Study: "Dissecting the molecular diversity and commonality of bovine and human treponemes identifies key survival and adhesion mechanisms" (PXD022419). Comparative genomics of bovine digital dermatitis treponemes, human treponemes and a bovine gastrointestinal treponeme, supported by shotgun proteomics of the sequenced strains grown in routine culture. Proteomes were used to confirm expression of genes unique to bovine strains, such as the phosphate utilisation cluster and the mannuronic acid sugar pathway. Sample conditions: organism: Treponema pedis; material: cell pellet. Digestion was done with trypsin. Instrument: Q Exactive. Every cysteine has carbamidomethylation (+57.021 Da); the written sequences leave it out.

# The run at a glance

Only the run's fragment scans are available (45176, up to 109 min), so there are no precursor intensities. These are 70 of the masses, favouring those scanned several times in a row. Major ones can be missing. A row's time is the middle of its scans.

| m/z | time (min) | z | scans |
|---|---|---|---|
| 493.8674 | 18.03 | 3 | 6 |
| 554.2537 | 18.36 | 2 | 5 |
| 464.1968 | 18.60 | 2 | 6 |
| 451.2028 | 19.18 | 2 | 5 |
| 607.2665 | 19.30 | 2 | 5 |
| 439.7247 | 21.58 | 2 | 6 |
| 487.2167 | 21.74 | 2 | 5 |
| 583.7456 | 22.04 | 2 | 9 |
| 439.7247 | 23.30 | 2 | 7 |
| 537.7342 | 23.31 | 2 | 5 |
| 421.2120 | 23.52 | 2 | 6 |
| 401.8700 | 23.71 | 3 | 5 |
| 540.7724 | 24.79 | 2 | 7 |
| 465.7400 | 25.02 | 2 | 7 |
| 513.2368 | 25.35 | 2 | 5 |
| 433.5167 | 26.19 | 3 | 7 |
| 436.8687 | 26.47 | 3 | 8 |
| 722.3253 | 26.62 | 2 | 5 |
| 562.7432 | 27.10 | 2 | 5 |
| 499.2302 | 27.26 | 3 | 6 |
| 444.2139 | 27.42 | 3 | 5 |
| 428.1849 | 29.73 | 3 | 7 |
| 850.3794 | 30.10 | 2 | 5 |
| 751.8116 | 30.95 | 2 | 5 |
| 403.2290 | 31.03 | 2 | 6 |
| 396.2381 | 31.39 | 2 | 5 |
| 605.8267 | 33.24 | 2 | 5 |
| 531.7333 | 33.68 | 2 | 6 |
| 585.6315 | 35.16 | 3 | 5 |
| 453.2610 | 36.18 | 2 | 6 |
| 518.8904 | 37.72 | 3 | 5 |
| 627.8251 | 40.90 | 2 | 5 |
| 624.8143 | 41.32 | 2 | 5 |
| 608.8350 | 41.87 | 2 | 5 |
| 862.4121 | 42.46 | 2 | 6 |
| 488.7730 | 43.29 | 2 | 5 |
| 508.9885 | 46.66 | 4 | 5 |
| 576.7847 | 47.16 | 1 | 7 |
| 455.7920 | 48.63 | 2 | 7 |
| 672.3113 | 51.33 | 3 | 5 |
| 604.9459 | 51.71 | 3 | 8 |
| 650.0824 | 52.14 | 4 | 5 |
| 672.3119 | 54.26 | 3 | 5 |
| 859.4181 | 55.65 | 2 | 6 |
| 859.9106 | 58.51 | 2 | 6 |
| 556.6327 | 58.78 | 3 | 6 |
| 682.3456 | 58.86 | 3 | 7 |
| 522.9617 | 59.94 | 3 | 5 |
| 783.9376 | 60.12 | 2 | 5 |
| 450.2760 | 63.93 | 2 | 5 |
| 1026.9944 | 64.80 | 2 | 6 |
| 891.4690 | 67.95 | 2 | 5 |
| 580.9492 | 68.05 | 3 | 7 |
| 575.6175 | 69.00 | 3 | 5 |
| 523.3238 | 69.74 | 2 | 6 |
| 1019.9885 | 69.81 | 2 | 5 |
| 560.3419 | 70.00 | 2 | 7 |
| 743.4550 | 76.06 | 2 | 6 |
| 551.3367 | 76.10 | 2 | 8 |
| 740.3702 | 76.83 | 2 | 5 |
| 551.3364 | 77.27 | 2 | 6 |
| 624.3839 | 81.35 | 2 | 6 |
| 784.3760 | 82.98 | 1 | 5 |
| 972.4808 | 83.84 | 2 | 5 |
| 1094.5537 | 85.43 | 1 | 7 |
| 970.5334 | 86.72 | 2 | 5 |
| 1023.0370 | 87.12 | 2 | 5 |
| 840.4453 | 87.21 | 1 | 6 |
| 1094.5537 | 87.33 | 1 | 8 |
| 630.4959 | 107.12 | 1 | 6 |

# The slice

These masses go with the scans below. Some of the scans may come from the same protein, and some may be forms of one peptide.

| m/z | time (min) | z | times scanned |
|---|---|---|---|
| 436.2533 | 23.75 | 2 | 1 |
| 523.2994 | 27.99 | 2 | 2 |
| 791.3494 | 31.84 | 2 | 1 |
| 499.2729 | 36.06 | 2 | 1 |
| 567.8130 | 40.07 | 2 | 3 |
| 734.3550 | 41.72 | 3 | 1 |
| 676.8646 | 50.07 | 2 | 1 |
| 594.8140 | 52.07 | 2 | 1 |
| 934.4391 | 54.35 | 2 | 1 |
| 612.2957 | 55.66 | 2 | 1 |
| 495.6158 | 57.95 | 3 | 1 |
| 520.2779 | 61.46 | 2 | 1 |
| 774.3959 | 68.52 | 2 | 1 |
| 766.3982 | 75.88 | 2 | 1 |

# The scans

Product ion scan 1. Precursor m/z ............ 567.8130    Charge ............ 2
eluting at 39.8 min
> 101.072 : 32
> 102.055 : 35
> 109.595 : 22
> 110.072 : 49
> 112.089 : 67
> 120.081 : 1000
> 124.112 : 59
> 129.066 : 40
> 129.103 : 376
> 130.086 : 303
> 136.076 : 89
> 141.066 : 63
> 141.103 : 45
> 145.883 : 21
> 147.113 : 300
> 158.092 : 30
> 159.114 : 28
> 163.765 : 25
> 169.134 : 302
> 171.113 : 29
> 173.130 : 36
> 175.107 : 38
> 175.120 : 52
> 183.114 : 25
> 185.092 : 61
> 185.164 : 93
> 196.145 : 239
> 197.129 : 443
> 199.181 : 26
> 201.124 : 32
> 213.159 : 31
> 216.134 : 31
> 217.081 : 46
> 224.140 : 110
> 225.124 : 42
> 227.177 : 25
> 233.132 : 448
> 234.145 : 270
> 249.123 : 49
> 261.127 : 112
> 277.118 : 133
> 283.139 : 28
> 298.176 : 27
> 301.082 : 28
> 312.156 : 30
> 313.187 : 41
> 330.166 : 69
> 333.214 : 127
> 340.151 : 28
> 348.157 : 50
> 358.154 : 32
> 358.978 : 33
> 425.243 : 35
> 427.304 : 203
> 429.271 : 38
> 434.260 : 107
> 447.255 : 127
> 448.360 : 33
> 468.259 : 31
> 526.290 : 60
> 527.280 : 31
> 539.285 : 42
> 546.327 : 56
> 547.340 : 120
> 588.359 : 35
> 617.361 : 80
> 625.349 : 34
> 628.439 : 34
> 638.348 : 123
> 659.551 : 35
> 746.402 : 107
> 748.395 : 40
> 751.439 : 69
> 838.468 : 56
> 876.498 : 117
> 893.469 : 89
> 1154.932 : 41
Call: QLFEAVNSVK
Certainty: high
Next best: none in contention
Annotated peaks: a1 101.07, immonium E 102.06, immonium F 120.08, y1-H2O 129.10, y1-NH3 130.09, y1 147.11, b2-H2O 224.14, b2-NH3 225.12, y3 333.21, internal FEA 348.16, y4 447.26, y5 546.33, y6 617.36, y7 746.40, y8 893.47

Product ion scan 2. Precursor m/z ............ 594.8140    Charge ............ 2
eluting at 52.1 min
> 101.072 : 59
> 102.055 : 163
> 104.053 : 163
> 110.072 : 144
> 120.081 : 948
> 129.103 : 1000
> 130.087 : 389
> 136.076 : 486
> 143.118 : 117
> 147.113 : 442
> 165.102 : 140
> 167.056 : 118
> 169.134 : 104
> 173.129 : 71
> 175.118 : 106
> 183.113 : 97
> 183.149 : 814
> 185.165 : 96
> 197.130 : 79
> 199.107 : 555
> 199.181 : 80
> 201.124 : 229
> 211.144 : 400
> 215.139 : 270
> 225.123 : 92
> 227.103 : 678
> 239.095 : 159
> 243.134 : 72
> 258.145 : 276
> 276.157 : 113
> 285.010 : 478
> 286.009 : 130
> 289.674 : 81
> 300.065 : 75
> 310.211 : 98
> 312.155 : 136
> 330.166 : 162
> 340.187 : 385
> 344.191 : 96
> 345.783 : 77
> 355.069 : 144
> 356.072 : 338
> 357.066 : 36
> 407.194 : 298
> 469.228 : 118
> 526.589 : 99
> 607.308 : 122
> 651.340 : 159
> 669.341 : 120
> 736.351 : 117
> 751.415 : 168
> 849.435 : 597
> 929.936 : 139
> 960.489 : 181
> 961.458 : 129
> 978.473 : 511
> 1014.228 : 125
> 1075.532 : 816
Call: LPELESLMEK
Certainty: very high
Next best: none in contention
Annotated peaks: immonium E 102.06, immonium M 104.05, y1-H2O 129.10, y1-NH3 130.09, y1 147.11, internal SL-CO 173.13, internal SL-H2O 183.11, a2 183.15, internal PE-CO 199.11, internal SL 201.12, b2 211.14, internal EL-CO 215.14, internal EL-H2O 225.12, internal PE 227.10, internal EL 243.13, y2-H2O 258.15, y2 276.16, internal LES-H2O 312.16, internal LES 330.17, b3 340.19, y3 407.19, internal PELE 469.23, y5 607.31, b6-H2O 651.34, b6 669.34, y6 736.35, y7 849.44, y8-NH3 961.46, y8 978.47, y9 1075.53

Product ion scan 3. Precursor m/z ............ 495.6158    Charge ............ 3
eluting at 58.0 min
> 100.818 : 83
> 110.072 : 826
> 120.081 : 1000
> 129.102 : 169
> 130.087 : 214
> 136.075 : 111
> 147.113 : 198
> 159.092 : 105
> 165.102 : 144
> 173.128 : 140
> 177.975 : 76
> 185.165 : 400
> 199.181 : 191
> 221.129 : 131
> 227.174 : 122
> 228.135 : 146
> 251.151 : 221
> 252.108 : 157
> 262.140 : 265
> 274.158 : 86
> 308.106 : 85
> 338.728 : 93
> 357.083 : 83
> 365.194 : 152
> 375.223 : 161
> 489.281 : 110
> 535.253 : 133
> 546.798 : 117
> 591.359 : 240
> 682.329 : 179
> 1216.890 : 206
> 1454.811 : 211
Call: ILLHNLVFCLDK
Certainty: very high
Next best: none in contention
Annotated peaks: immonium H 110.07, immonium F 120.08, y1-H2O 129.10, y1-NH3 130.09, y1 147.11, a2 199.18, b2 227.17, internal NL 228.14, internal LH 251.15, internal HN 252.11, y2 262.14, internal FC 308.11, internal LHN 365.19, y3 375.22, y4 535.25, b9-H2O++ 546.80, b5 591.36, y5 682.33

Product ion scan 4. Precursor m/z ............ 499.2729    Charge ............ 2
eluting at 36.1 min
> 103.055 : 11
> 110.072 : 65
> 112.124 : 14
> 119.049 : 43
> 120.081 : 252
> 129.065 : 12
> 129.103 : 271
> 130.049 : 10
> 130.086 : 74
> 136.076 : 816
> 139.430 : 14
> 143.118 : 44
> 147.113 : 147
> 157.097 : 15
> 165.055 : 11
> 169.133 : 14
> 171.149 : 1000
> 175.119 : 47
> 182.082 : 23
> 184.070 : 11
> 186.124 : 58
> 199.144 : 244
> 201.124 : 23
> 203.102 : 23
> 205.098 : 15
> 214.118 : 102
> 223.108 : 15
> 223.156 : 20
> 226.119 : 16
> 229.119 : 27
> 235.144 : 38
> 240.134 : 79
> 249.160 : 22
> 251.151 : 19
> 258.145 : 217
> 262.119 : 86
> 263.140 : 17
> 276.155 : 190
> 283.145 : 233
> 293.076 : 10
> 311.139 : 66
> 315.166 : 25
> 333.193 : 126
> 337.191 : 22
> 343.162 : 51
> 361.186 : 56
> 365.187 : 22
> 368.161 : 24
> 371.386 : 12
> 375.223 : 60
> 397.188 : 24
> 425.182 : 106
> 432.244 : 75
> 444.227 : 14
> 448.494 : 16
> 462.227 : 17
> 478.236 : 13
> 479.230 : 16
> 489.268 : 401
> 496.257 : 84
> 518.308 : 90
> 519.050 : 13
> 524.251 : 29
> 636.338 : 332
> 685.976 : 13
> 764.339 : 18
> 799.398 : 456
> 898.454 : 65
Call: VVYFGGVEK
Certainty: very high
Next best: none in contention
Annotated peaks: immonium F 120.08, y1-H2O 129.10, y1-NH3 130.09, immonium Y 136.08, y1 147.11, internal GV 157.10, a2 171.15, b2 199.14, internal VE-CO 201.12, internal FG 205.10, internal GGV 214.12, internal VE 229.12, internal VY-CO 235.14, y2-H2O 258.15, internal FGG 262.12, internal VY 263.14, y2 276.16, internal YF-CO 283.15, internal YF 311.14, internal GGVE 343.16, internal FGGV 361.19, internal YFG 368.16, y3 375.22, internal YFGG 425.18, y4 432.24, y5 489.27, y6 636.34, y7 799.40

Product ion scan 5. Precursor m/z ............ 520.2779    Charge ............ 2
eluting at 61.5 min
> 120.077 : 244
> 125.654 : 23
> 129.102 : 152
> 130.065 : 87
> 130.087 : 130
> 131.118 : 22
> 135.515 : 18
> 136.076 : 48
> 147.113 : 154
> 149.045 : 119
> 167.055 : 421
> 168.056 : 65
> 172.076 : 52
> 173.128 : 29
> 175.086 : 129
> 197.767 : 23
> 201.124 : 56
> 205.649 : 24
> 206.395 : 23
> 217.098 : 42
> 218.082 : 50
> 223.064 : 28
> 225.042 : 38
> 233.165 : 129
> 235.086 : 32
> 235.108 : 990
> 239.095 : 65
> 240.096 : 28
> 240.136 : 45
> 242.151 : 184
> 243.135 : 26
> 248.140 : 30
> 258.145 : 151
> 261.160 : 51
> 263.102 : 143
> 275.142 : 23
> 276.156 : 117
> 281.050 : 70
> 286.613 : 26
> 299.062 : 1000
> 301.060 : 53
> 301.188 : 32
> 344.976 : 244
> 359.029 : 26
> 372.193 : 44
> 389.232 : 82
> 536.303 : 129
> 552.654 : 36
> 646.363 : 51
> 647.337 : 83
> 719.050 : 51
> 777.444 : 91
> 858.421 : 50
Call: DFIQFLEK
Certainty: low
Next best: none in contention
Annotated peaks: y1-H2O 129.10, y1-NH3 130.09, y1 147.11, a2 235.11, y2-H2O 258.15, b2 263.10, y2 276.16, y6++ 389.23, y4 536.30, y5-H2O 646.36, y5-NH3 647.34, y6 777.44

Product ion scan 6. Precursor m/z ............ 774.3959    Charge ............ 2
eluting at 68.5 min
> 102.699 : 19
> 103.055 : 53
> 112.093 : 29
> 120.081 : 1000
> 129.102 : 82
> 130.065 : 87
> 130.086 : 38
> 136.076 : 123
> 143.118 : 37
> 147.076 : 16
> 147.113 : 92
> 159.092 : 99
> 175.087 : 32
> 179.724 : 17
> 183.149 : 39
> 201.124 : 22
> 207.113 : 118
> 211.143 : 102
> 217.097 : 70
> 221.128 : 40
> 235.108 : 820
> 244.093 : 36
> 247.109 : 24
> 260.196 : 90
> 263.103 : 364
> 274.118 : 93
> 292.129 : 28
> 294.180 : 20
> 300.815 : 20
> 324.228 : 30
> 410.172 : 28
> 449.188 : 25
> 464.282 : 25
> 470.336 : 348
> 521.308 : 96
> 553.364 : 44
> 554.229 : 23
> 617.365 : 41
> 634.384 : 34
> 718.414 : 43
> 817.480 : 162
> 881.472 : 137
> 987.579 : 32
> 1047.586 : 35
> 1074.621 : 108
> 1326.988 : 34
Call: DFFSGIYTM(+15.99)PLIK
Certainty: very high
Next best: none in contention
Annotated peaks: immonium F 120.08, y1-H2O 129.10, y1-NH3 130.09, immonium Y 136.08, y1 147.11, internal PL-CO 183.15, internal PL 211.14, a2 235.11, y2 260.20, b2 263.10, internal FSG-H2O 274.12, internal FSG 292.13, internal PLI 324.23, b3 410.17, y4 470.34, b5 554.23, y5 617.37, y6 718.41, y7-CH4SO 817.48, y7 881.47, y9-CH4SO 987.58, y10-CH4SO 1074.62

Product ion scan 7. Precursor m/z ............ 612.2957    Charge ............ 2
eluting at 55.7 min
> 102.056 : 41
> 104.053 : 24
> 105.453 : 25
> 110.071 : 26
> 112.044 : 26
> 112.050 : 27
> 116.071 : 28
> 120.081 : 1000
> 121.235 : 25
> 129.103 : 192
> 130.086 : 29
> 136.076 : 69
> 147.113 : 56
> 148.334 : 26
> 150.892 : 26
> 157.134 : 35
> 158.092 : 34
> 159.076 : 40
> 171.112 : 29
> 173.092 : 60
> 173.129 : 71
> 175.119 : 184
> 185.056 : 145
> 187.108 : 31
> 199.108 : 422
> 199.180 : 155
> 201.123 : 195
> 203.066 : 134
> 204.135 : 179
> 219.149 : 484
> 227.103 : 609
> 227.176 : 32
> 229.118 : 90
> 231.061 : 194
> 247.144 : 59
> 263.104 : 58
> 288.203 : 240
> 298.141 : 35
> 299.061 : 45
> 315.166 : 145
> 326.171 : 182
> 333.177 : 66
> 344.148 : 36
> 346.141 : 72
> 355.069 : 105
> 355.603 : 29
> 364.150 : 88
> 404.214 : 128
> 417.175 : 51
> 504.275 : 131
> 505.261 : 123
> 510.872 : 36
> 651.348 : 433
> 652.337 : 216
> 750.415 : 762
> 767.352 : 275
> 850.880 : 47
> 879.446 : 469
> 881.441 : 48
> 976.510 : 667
Call: DDLLDFTAEGK
Certainty: very high
Next best: none in contention
Annotated peaks: immonium E 102.06, immonium F 120.08, y1-H2O 129.10, y1-NH3 130.09, y1 147.11, y2-NH3 187.11, a2 203.07, y2 204.14, b2 231.06, y3-H2O 315.17, y3 333.18, b3 344.15, internal DFT-H2O 346.14, internal DFT 364.15, y4 404.21, y5 505.26, y6 652.34, y7 767.35
Likely also present: FVPEVFSELR, charge 2, m/z 611.83; its peaks: y1 175.12, b2 247.14, y2 288.20, y4 504.28, y5 651.35, y6 750.42, y8 976.51

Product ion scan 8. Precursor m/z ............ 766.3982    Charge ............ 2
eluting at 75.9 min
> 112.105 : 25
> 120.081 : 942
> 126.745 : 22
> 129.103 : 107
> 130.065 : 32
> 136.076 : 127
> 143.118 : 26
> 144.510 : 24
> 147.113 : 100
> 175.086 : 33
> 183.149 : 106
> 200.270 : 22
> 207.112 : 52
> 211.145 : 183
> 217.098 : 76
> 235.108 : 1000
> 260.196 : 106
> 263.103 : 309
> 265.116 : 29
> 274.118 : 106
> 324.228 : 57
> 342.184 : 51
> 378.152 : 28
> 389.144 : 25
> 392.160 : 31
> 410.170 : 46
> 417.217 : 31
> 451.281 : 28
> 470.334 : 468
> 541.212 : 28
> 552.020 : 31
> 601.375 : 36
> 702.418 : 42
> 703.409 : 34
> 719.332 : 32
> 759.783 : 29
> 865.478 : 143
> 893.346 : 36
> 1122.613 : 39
Compared with scan 6, this peptide measures about 16.00 Da lighter. Shared peaks include scan 6's b2, b3, y1, y2 and y4. Moved by the same mass: scan 6's y5 to 601.38, y6 to 702.42, y7 to 865.48.
Call: DFFSGIYTMPLIK
Certainty: very high
Next best: none in contention
Annotated peaks: immonium F 120.08, y1-H2O 129.10, immonium Y 136.08, y1 147.11, internal PL-CO 183.15, internal PL 211.15, a2 235.11, y2 260.20, b2 263.10, internal YT 265.12, internal PLI 324.23, internal MPL 342.18, b3-H2O 392.16, b3 410.17, y4 470.33, y5 601.38, y6 702.42, y7 865.48, y10 1122.61

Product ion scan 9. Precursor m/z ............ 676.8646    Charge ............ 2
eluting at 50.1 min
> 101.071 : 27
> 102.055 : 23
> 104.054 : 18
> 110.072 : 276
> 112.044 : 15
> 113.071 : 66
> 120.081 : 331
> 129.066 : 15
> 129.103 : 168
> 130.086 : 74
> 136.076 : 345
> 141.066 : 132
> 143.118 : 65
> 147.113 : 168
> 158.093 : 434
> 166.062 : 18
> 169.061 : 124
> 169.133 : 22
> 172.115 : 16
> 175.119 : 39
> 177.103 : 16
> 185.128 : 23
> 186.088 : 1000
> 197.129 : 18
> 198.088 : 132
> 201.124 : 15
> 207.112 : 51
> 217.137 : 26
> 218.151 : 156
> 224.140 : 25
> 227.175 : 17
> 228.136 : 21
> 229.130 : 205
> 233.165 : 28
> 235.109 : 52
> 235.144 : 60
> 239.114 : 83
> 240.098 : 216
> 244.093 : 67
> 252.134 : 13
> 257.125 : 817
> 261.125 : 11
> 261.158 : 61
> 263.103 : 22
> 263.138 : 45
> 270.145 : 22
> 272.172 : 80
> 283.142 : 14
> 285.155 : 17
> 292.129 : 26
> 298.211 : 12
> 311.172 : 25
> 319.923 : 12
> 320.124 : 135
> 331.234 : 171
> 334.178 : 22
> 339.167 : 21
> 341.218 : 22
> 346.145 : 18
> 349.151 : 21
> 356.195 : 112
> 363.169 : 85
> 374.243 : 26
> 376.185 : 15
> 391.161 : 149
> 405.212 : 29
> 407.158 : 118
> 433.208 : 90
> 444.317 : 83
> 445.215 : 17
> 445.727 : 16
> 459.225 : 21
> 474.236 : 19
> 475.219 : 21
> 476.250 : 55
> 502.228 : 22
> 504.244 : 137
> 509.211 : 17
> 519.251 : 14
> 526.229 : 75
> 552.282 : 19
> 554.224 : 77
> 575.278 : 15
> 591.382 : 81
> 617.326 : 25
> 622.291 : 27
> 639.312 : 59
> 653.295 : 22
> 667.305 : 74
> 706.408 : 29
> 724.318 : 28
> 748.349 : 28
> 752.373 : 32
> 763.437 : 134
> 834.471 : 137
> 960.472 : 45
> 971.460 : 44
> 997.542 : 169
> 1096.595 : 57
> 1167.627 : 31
Call: NAAVYAGDFIIAK
Certainty: very high
Next best: none in contention
Annotated peaks: internal AG-CO 101.07, immonium F 120.08, internal AG 129.07, y1-H2O 129.10, y1-NH3 130.09, immonium Y 136.08, y1 147.11, a2 158.09, b2-NH3 169.06, internal IA 185.13, b2 186.09, y2-NH3 201.12, internal YA-CO 207.11, y2 218.15, internal II 227.18, a3 229.13, internal FI-CO 233.17, internal YA 235.11, internal VY-CO 235.14, b3-H2O 239.11, b3-NH3 240.10, internal AGD 244.09, b3 257.13, internal FI 261.16, internal DF 263.10, internal VY 263.14, internal YAG 292.13, internal IIA 298.21, internal GDF 320.12, y3 331.23, internal AVY 334.18, b4-NH3 339.17, b4 356.20, internal FII 374.24, internal DFI 376.19, internal AGDF 391.16, internal AAVY 405.21, internal YAGD 407.16, internal GDFI 433.21, y4 444.32, b5-NH3 502.23, b5 519.25, y5 591.38, y6 706.41, y7 763.44, y8 834.47, y9 997.54, y10 1096.60, y11 1167.63

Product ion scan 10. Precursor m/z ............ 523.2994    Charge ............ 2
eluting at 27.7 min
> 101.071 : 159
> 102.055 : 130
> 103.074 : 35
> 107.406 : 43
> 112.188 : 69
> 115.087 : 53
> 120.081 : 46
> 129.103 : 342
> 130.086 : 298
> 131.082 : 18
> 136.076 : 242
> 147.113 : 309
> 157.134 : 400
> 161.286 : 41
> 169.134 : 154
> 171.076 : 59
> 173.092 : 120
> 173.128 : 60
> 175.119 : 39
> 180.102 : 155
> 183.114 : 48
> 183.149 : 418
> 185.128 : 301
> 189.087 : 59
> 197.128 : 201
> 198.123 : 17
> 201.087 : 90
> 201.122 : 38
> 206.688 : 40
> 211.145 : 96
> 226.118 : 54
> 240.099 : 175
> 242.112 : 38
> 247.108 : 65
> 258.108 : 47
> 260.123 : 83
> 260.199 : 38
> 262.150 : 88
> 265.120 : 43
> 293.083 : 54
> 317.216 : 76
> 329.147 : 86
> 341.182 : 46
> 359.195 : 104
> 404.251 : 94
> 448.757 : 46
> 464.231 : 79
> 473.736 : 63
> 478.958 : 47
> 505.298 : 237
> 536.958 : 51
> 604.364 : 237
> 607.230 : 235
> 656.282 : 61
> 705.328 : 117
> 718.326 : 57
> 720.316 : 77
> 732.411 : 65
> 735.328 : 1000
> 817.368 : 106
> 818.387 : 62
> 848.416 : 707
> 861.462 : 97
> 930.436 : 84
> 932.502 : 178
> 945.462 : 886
Call: IAEQVTSAVK
Certainty: very high
Next best: none in contention
Annotated peaks: immonium Q 101.07, immonium E 102.06, y1-H2O 129.10, y1-NH3 130.09, y1 147.11, a2 157.13, b2 185.13, internal TSA-H2O 242.11, internal TSA 260.12, y3 317.22, internal AEQ 329.15, internal VTSA 359.20, y4 404.25, y5 505.30, y6 604.36, y7 732.41, y8 861.46, y9 932.50

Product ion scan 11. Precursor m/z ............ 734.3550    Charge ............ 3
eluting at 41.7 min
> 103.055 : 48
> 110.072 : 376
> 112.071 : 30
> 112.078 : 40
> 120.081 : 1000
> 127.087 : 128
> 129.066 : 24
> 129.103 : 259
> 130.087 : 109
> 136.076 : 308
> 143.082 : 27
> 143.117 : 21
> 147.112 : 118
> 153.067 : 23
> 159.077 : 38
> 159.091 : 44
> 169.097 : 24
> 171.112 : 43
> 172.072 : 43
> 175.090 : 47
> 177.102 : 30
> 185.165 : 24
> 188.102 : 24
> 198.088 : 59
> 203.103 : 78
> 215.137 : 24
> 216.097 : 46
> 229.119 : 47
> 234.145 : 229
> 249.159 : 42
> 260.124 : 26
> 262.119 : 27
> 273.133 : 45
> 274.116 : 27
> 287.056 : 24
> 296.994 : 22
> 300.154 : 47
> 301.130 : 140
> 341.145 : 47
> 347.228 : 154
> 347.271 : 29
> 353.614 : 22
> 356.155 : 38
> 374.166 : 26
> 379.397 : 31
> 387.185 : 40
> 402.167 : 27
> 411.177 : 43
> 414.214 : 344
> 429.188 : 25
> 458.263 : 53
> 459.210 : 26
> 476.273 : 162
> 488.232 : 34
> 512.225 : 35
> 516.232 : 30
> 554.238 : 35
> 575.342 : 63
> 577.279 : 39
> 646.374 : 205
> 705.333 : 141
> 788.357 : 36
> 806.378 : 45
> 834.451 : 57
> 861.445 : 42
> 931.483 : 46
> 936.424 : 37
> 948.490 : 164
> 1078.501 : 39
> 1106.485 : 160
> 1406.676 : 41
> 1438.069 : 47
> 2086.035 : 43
Call: IYHYQTENGFNTSAVELSK
Certainty: very high
Next best: none in contention
Annotated peaks: immonium H 110.07, immonium F 120.08, y1-H2O 129.10, y1-NH3 130.09, immonium Y 136.08, internal AV-CO 143.12, y1 147.11, internal SA 159.08, internal AV 171.11, internal NG 172.07, internal NT-CO 188.10, internal NT-H2O 198.09, internal NT 216.10, internal VE 229.12, y2 234.15, a2 249.16, internal TSA 260.12, internal FN 262.12, internal YH-CO 273.13, internal AVE 300.15, internal YH 301.13, y3 347.23, internal NTSA 374.17, internal SAVE 387.19, b3 414.21, internal HYQ 429.19, y4-H2O 458.26, b7-H2O++ 459.21, y4 476.27, b8-H2O++ 516.23, y5 575.34, b4 577.28, y6 646.37, b5 705.33, b6-H2O 788.36, b6 806.38, y8 834.45, y9-NH3 931.48, y9 948.49, b9 1106.49

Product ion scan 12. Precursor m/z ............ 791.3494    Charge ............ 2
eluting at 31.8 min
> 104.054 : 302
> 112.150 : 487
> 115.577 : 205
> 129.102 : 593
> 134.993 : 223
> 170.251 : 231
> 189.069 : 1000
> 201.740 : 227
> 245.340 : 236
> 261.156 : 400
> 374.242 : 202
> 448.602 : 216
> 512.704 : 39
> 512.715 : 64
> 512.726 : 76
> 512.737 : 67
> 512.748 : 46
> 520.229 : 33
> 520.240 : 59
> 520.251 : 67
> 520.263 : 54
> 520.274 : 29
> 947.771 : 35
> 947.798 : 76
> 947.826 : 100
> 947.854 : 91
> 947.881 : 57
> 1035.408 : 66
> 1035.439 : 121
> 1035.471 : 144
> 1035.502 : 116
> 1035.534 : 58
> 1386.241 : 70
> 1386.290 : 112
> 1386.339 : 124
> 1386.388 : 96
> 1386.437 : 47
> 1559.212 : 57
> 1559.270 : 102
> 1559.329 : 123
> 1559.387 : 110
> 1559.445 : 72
Call: MGASEAGCSDELINK
Certainty: high
Next best: none in contention
Annotated peaks: immonium M 104.05, y1-H2O 129.10, b2 189.07, y2 261.16, y3 374.24, y9 1035.47

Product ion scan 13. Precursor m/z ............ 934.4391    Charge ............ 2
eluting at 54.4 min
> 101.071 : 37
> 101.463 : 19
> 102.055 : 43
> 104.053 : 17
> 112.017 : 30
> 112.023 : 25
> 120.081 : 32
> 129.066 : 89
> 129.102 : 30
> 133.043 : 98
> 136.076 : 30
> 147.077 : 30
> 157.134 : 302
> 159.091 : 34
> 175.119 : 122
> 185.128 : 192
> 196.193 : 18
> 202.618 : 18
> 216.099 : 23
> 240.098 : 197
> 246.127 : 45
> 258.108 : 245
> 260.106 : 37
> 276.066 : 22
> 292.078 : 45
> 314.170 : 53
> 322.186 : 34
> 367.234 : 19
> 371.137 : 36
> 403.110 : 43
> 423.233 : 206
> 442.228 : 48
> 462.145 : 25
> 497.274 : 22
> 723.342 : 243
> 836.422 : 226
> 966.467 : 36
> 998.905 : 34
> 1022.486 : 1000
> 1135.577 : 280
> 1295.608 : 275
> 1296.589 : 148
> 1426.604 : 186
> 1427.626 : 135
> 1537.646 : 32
Call: AIEQMCIGEIGQDTFR
Certainty: very high
Next best: none in contention
Annotated peaks: immonium Q 101.07, immonium E 102.06, immonium M 104.05, immonium F 120.08, immonium C(cam) 133.04, a2 157.13, y1 175.12, b2 185.13, internal EQ-H2O 240.10, internal EQ 258.11, internal QM 260.11, internal MC 292.08, b3 314.17, y2 322.19, y3 423.23, b4 442.23, y6 723.34, y7 836.42, y9 1022.49, y10 1135.58, y11 1295.61, b13-H2O 1427.63

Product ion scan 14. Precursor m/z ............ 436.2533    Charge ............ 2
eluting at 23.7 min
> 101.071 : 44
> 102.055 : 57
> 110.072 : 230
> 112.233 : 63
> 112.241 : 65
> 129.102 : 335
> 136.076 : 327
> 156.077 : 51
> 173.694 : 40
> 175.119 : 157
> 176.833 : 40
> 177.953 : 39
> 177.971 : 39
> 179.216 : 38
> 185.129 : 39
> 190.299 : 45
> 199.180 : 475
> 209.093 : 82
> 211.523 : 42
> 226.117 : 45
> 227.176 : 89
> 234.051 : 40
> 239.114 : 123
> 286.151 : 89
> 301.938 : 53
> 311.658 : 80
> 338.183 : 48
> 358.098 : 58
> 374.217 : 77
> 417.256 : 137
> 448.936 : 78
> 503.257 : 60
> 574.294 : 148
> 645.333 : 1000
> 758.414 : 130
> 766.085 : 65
Call: LLAAEAQR
Certainty: very high
Next best: none in contention
Annotated peaks: immonium Q 101.07, immonium E 102.06, y1 175.12, internal LA 185.13, a2 199.18, b2 227.18, y2-NH3 286.15, y3 374.22, y4 503.26, y5 574.29, y6 645.33, y7 758.41

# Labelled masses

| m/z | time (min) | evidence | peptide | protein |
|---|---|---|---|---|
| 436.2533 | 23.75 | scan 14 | LLAAEAQR | TPR protein (S5ZLX7) |
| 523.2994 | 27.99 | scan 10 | IAEQVTSAVK | Cation efflux (S5ZJ22) |
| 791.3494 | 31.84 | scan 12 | MGASEAGCSDELINK | Heptaprenyl diphosphate synthase component II (S6A8F5) |
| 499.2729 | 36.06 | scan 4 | VVYFGGVEK | Heptaprenyl diphosphate synthase component II (S6A8F5) |
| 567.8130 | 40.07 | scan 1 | QLFEAVNSVK | Cation efflux (S5ZJ22) |
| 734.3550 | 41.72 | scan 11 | IYHYQTENGFNTSAVELSK | Heptaprenyl diphosphate synthase component II (S6A8F5) |
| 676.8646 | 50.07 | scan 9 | NAAVYAGDFIIAK | Heptaprenyl diphosphate synthase component II (S6A8F5) |
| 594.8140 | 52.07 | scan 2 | LPELESLMEK | Heptaprenyl diphosphate synthase component II (S6A8F5) |
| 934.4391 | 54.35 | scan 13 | AIEQMCIGEIGQDTFR | Heptaprenyl diphosphate synthase component II (S6A8F5) |
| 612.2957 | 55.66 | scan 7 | DDLLDFTAEGK | Heptaprenyl diphosphate synthase component II (S6A8F5) |
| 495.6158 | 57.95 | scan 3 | ILLHNLVFCLDK | TPR protein (S5ZLX7) |
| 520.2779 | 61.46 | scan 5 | DFIQFLEK (uncertain) | TPR protein (S5ZLX7), if the peptide is right |
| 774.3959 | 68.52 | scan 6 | DFFSGIYTM(+15.99)PLIK | Heptaprenyl diphosphate synthase component II (S6A8F5) |
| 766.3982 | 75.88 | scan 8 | DFFSGIYTMPLIK | Heptaprenyl diphosphate synthase component II (S6A8F5) |

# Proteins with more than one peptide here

- Scans 1 and 10: 2 peptides of Cation efflux (TPE_0014, S5ZJ22, Treponema pedis). These scans cover residues 213-222 and 259-268 of its 304 residues.
- Scans 2, 4, 6, 7, 8, 9, 11, 12 and 13: 8 peptides of Heptaprenyl diphosphate synthase component II (TPE_1244, S6A8F5, Treponema pedis). These scans cover residues 14-23, 122-169, 197-211, 227-237, 246-258 and 293-301 of its 339 residues.
- Scans 3 and 14: 2 peptides of TPR protein (TPE_1071, S5ZLX7, Treponema pedis). These scans cover residues 304-311 and 540-551 of its 616 residues. Scan 5 may belong here too.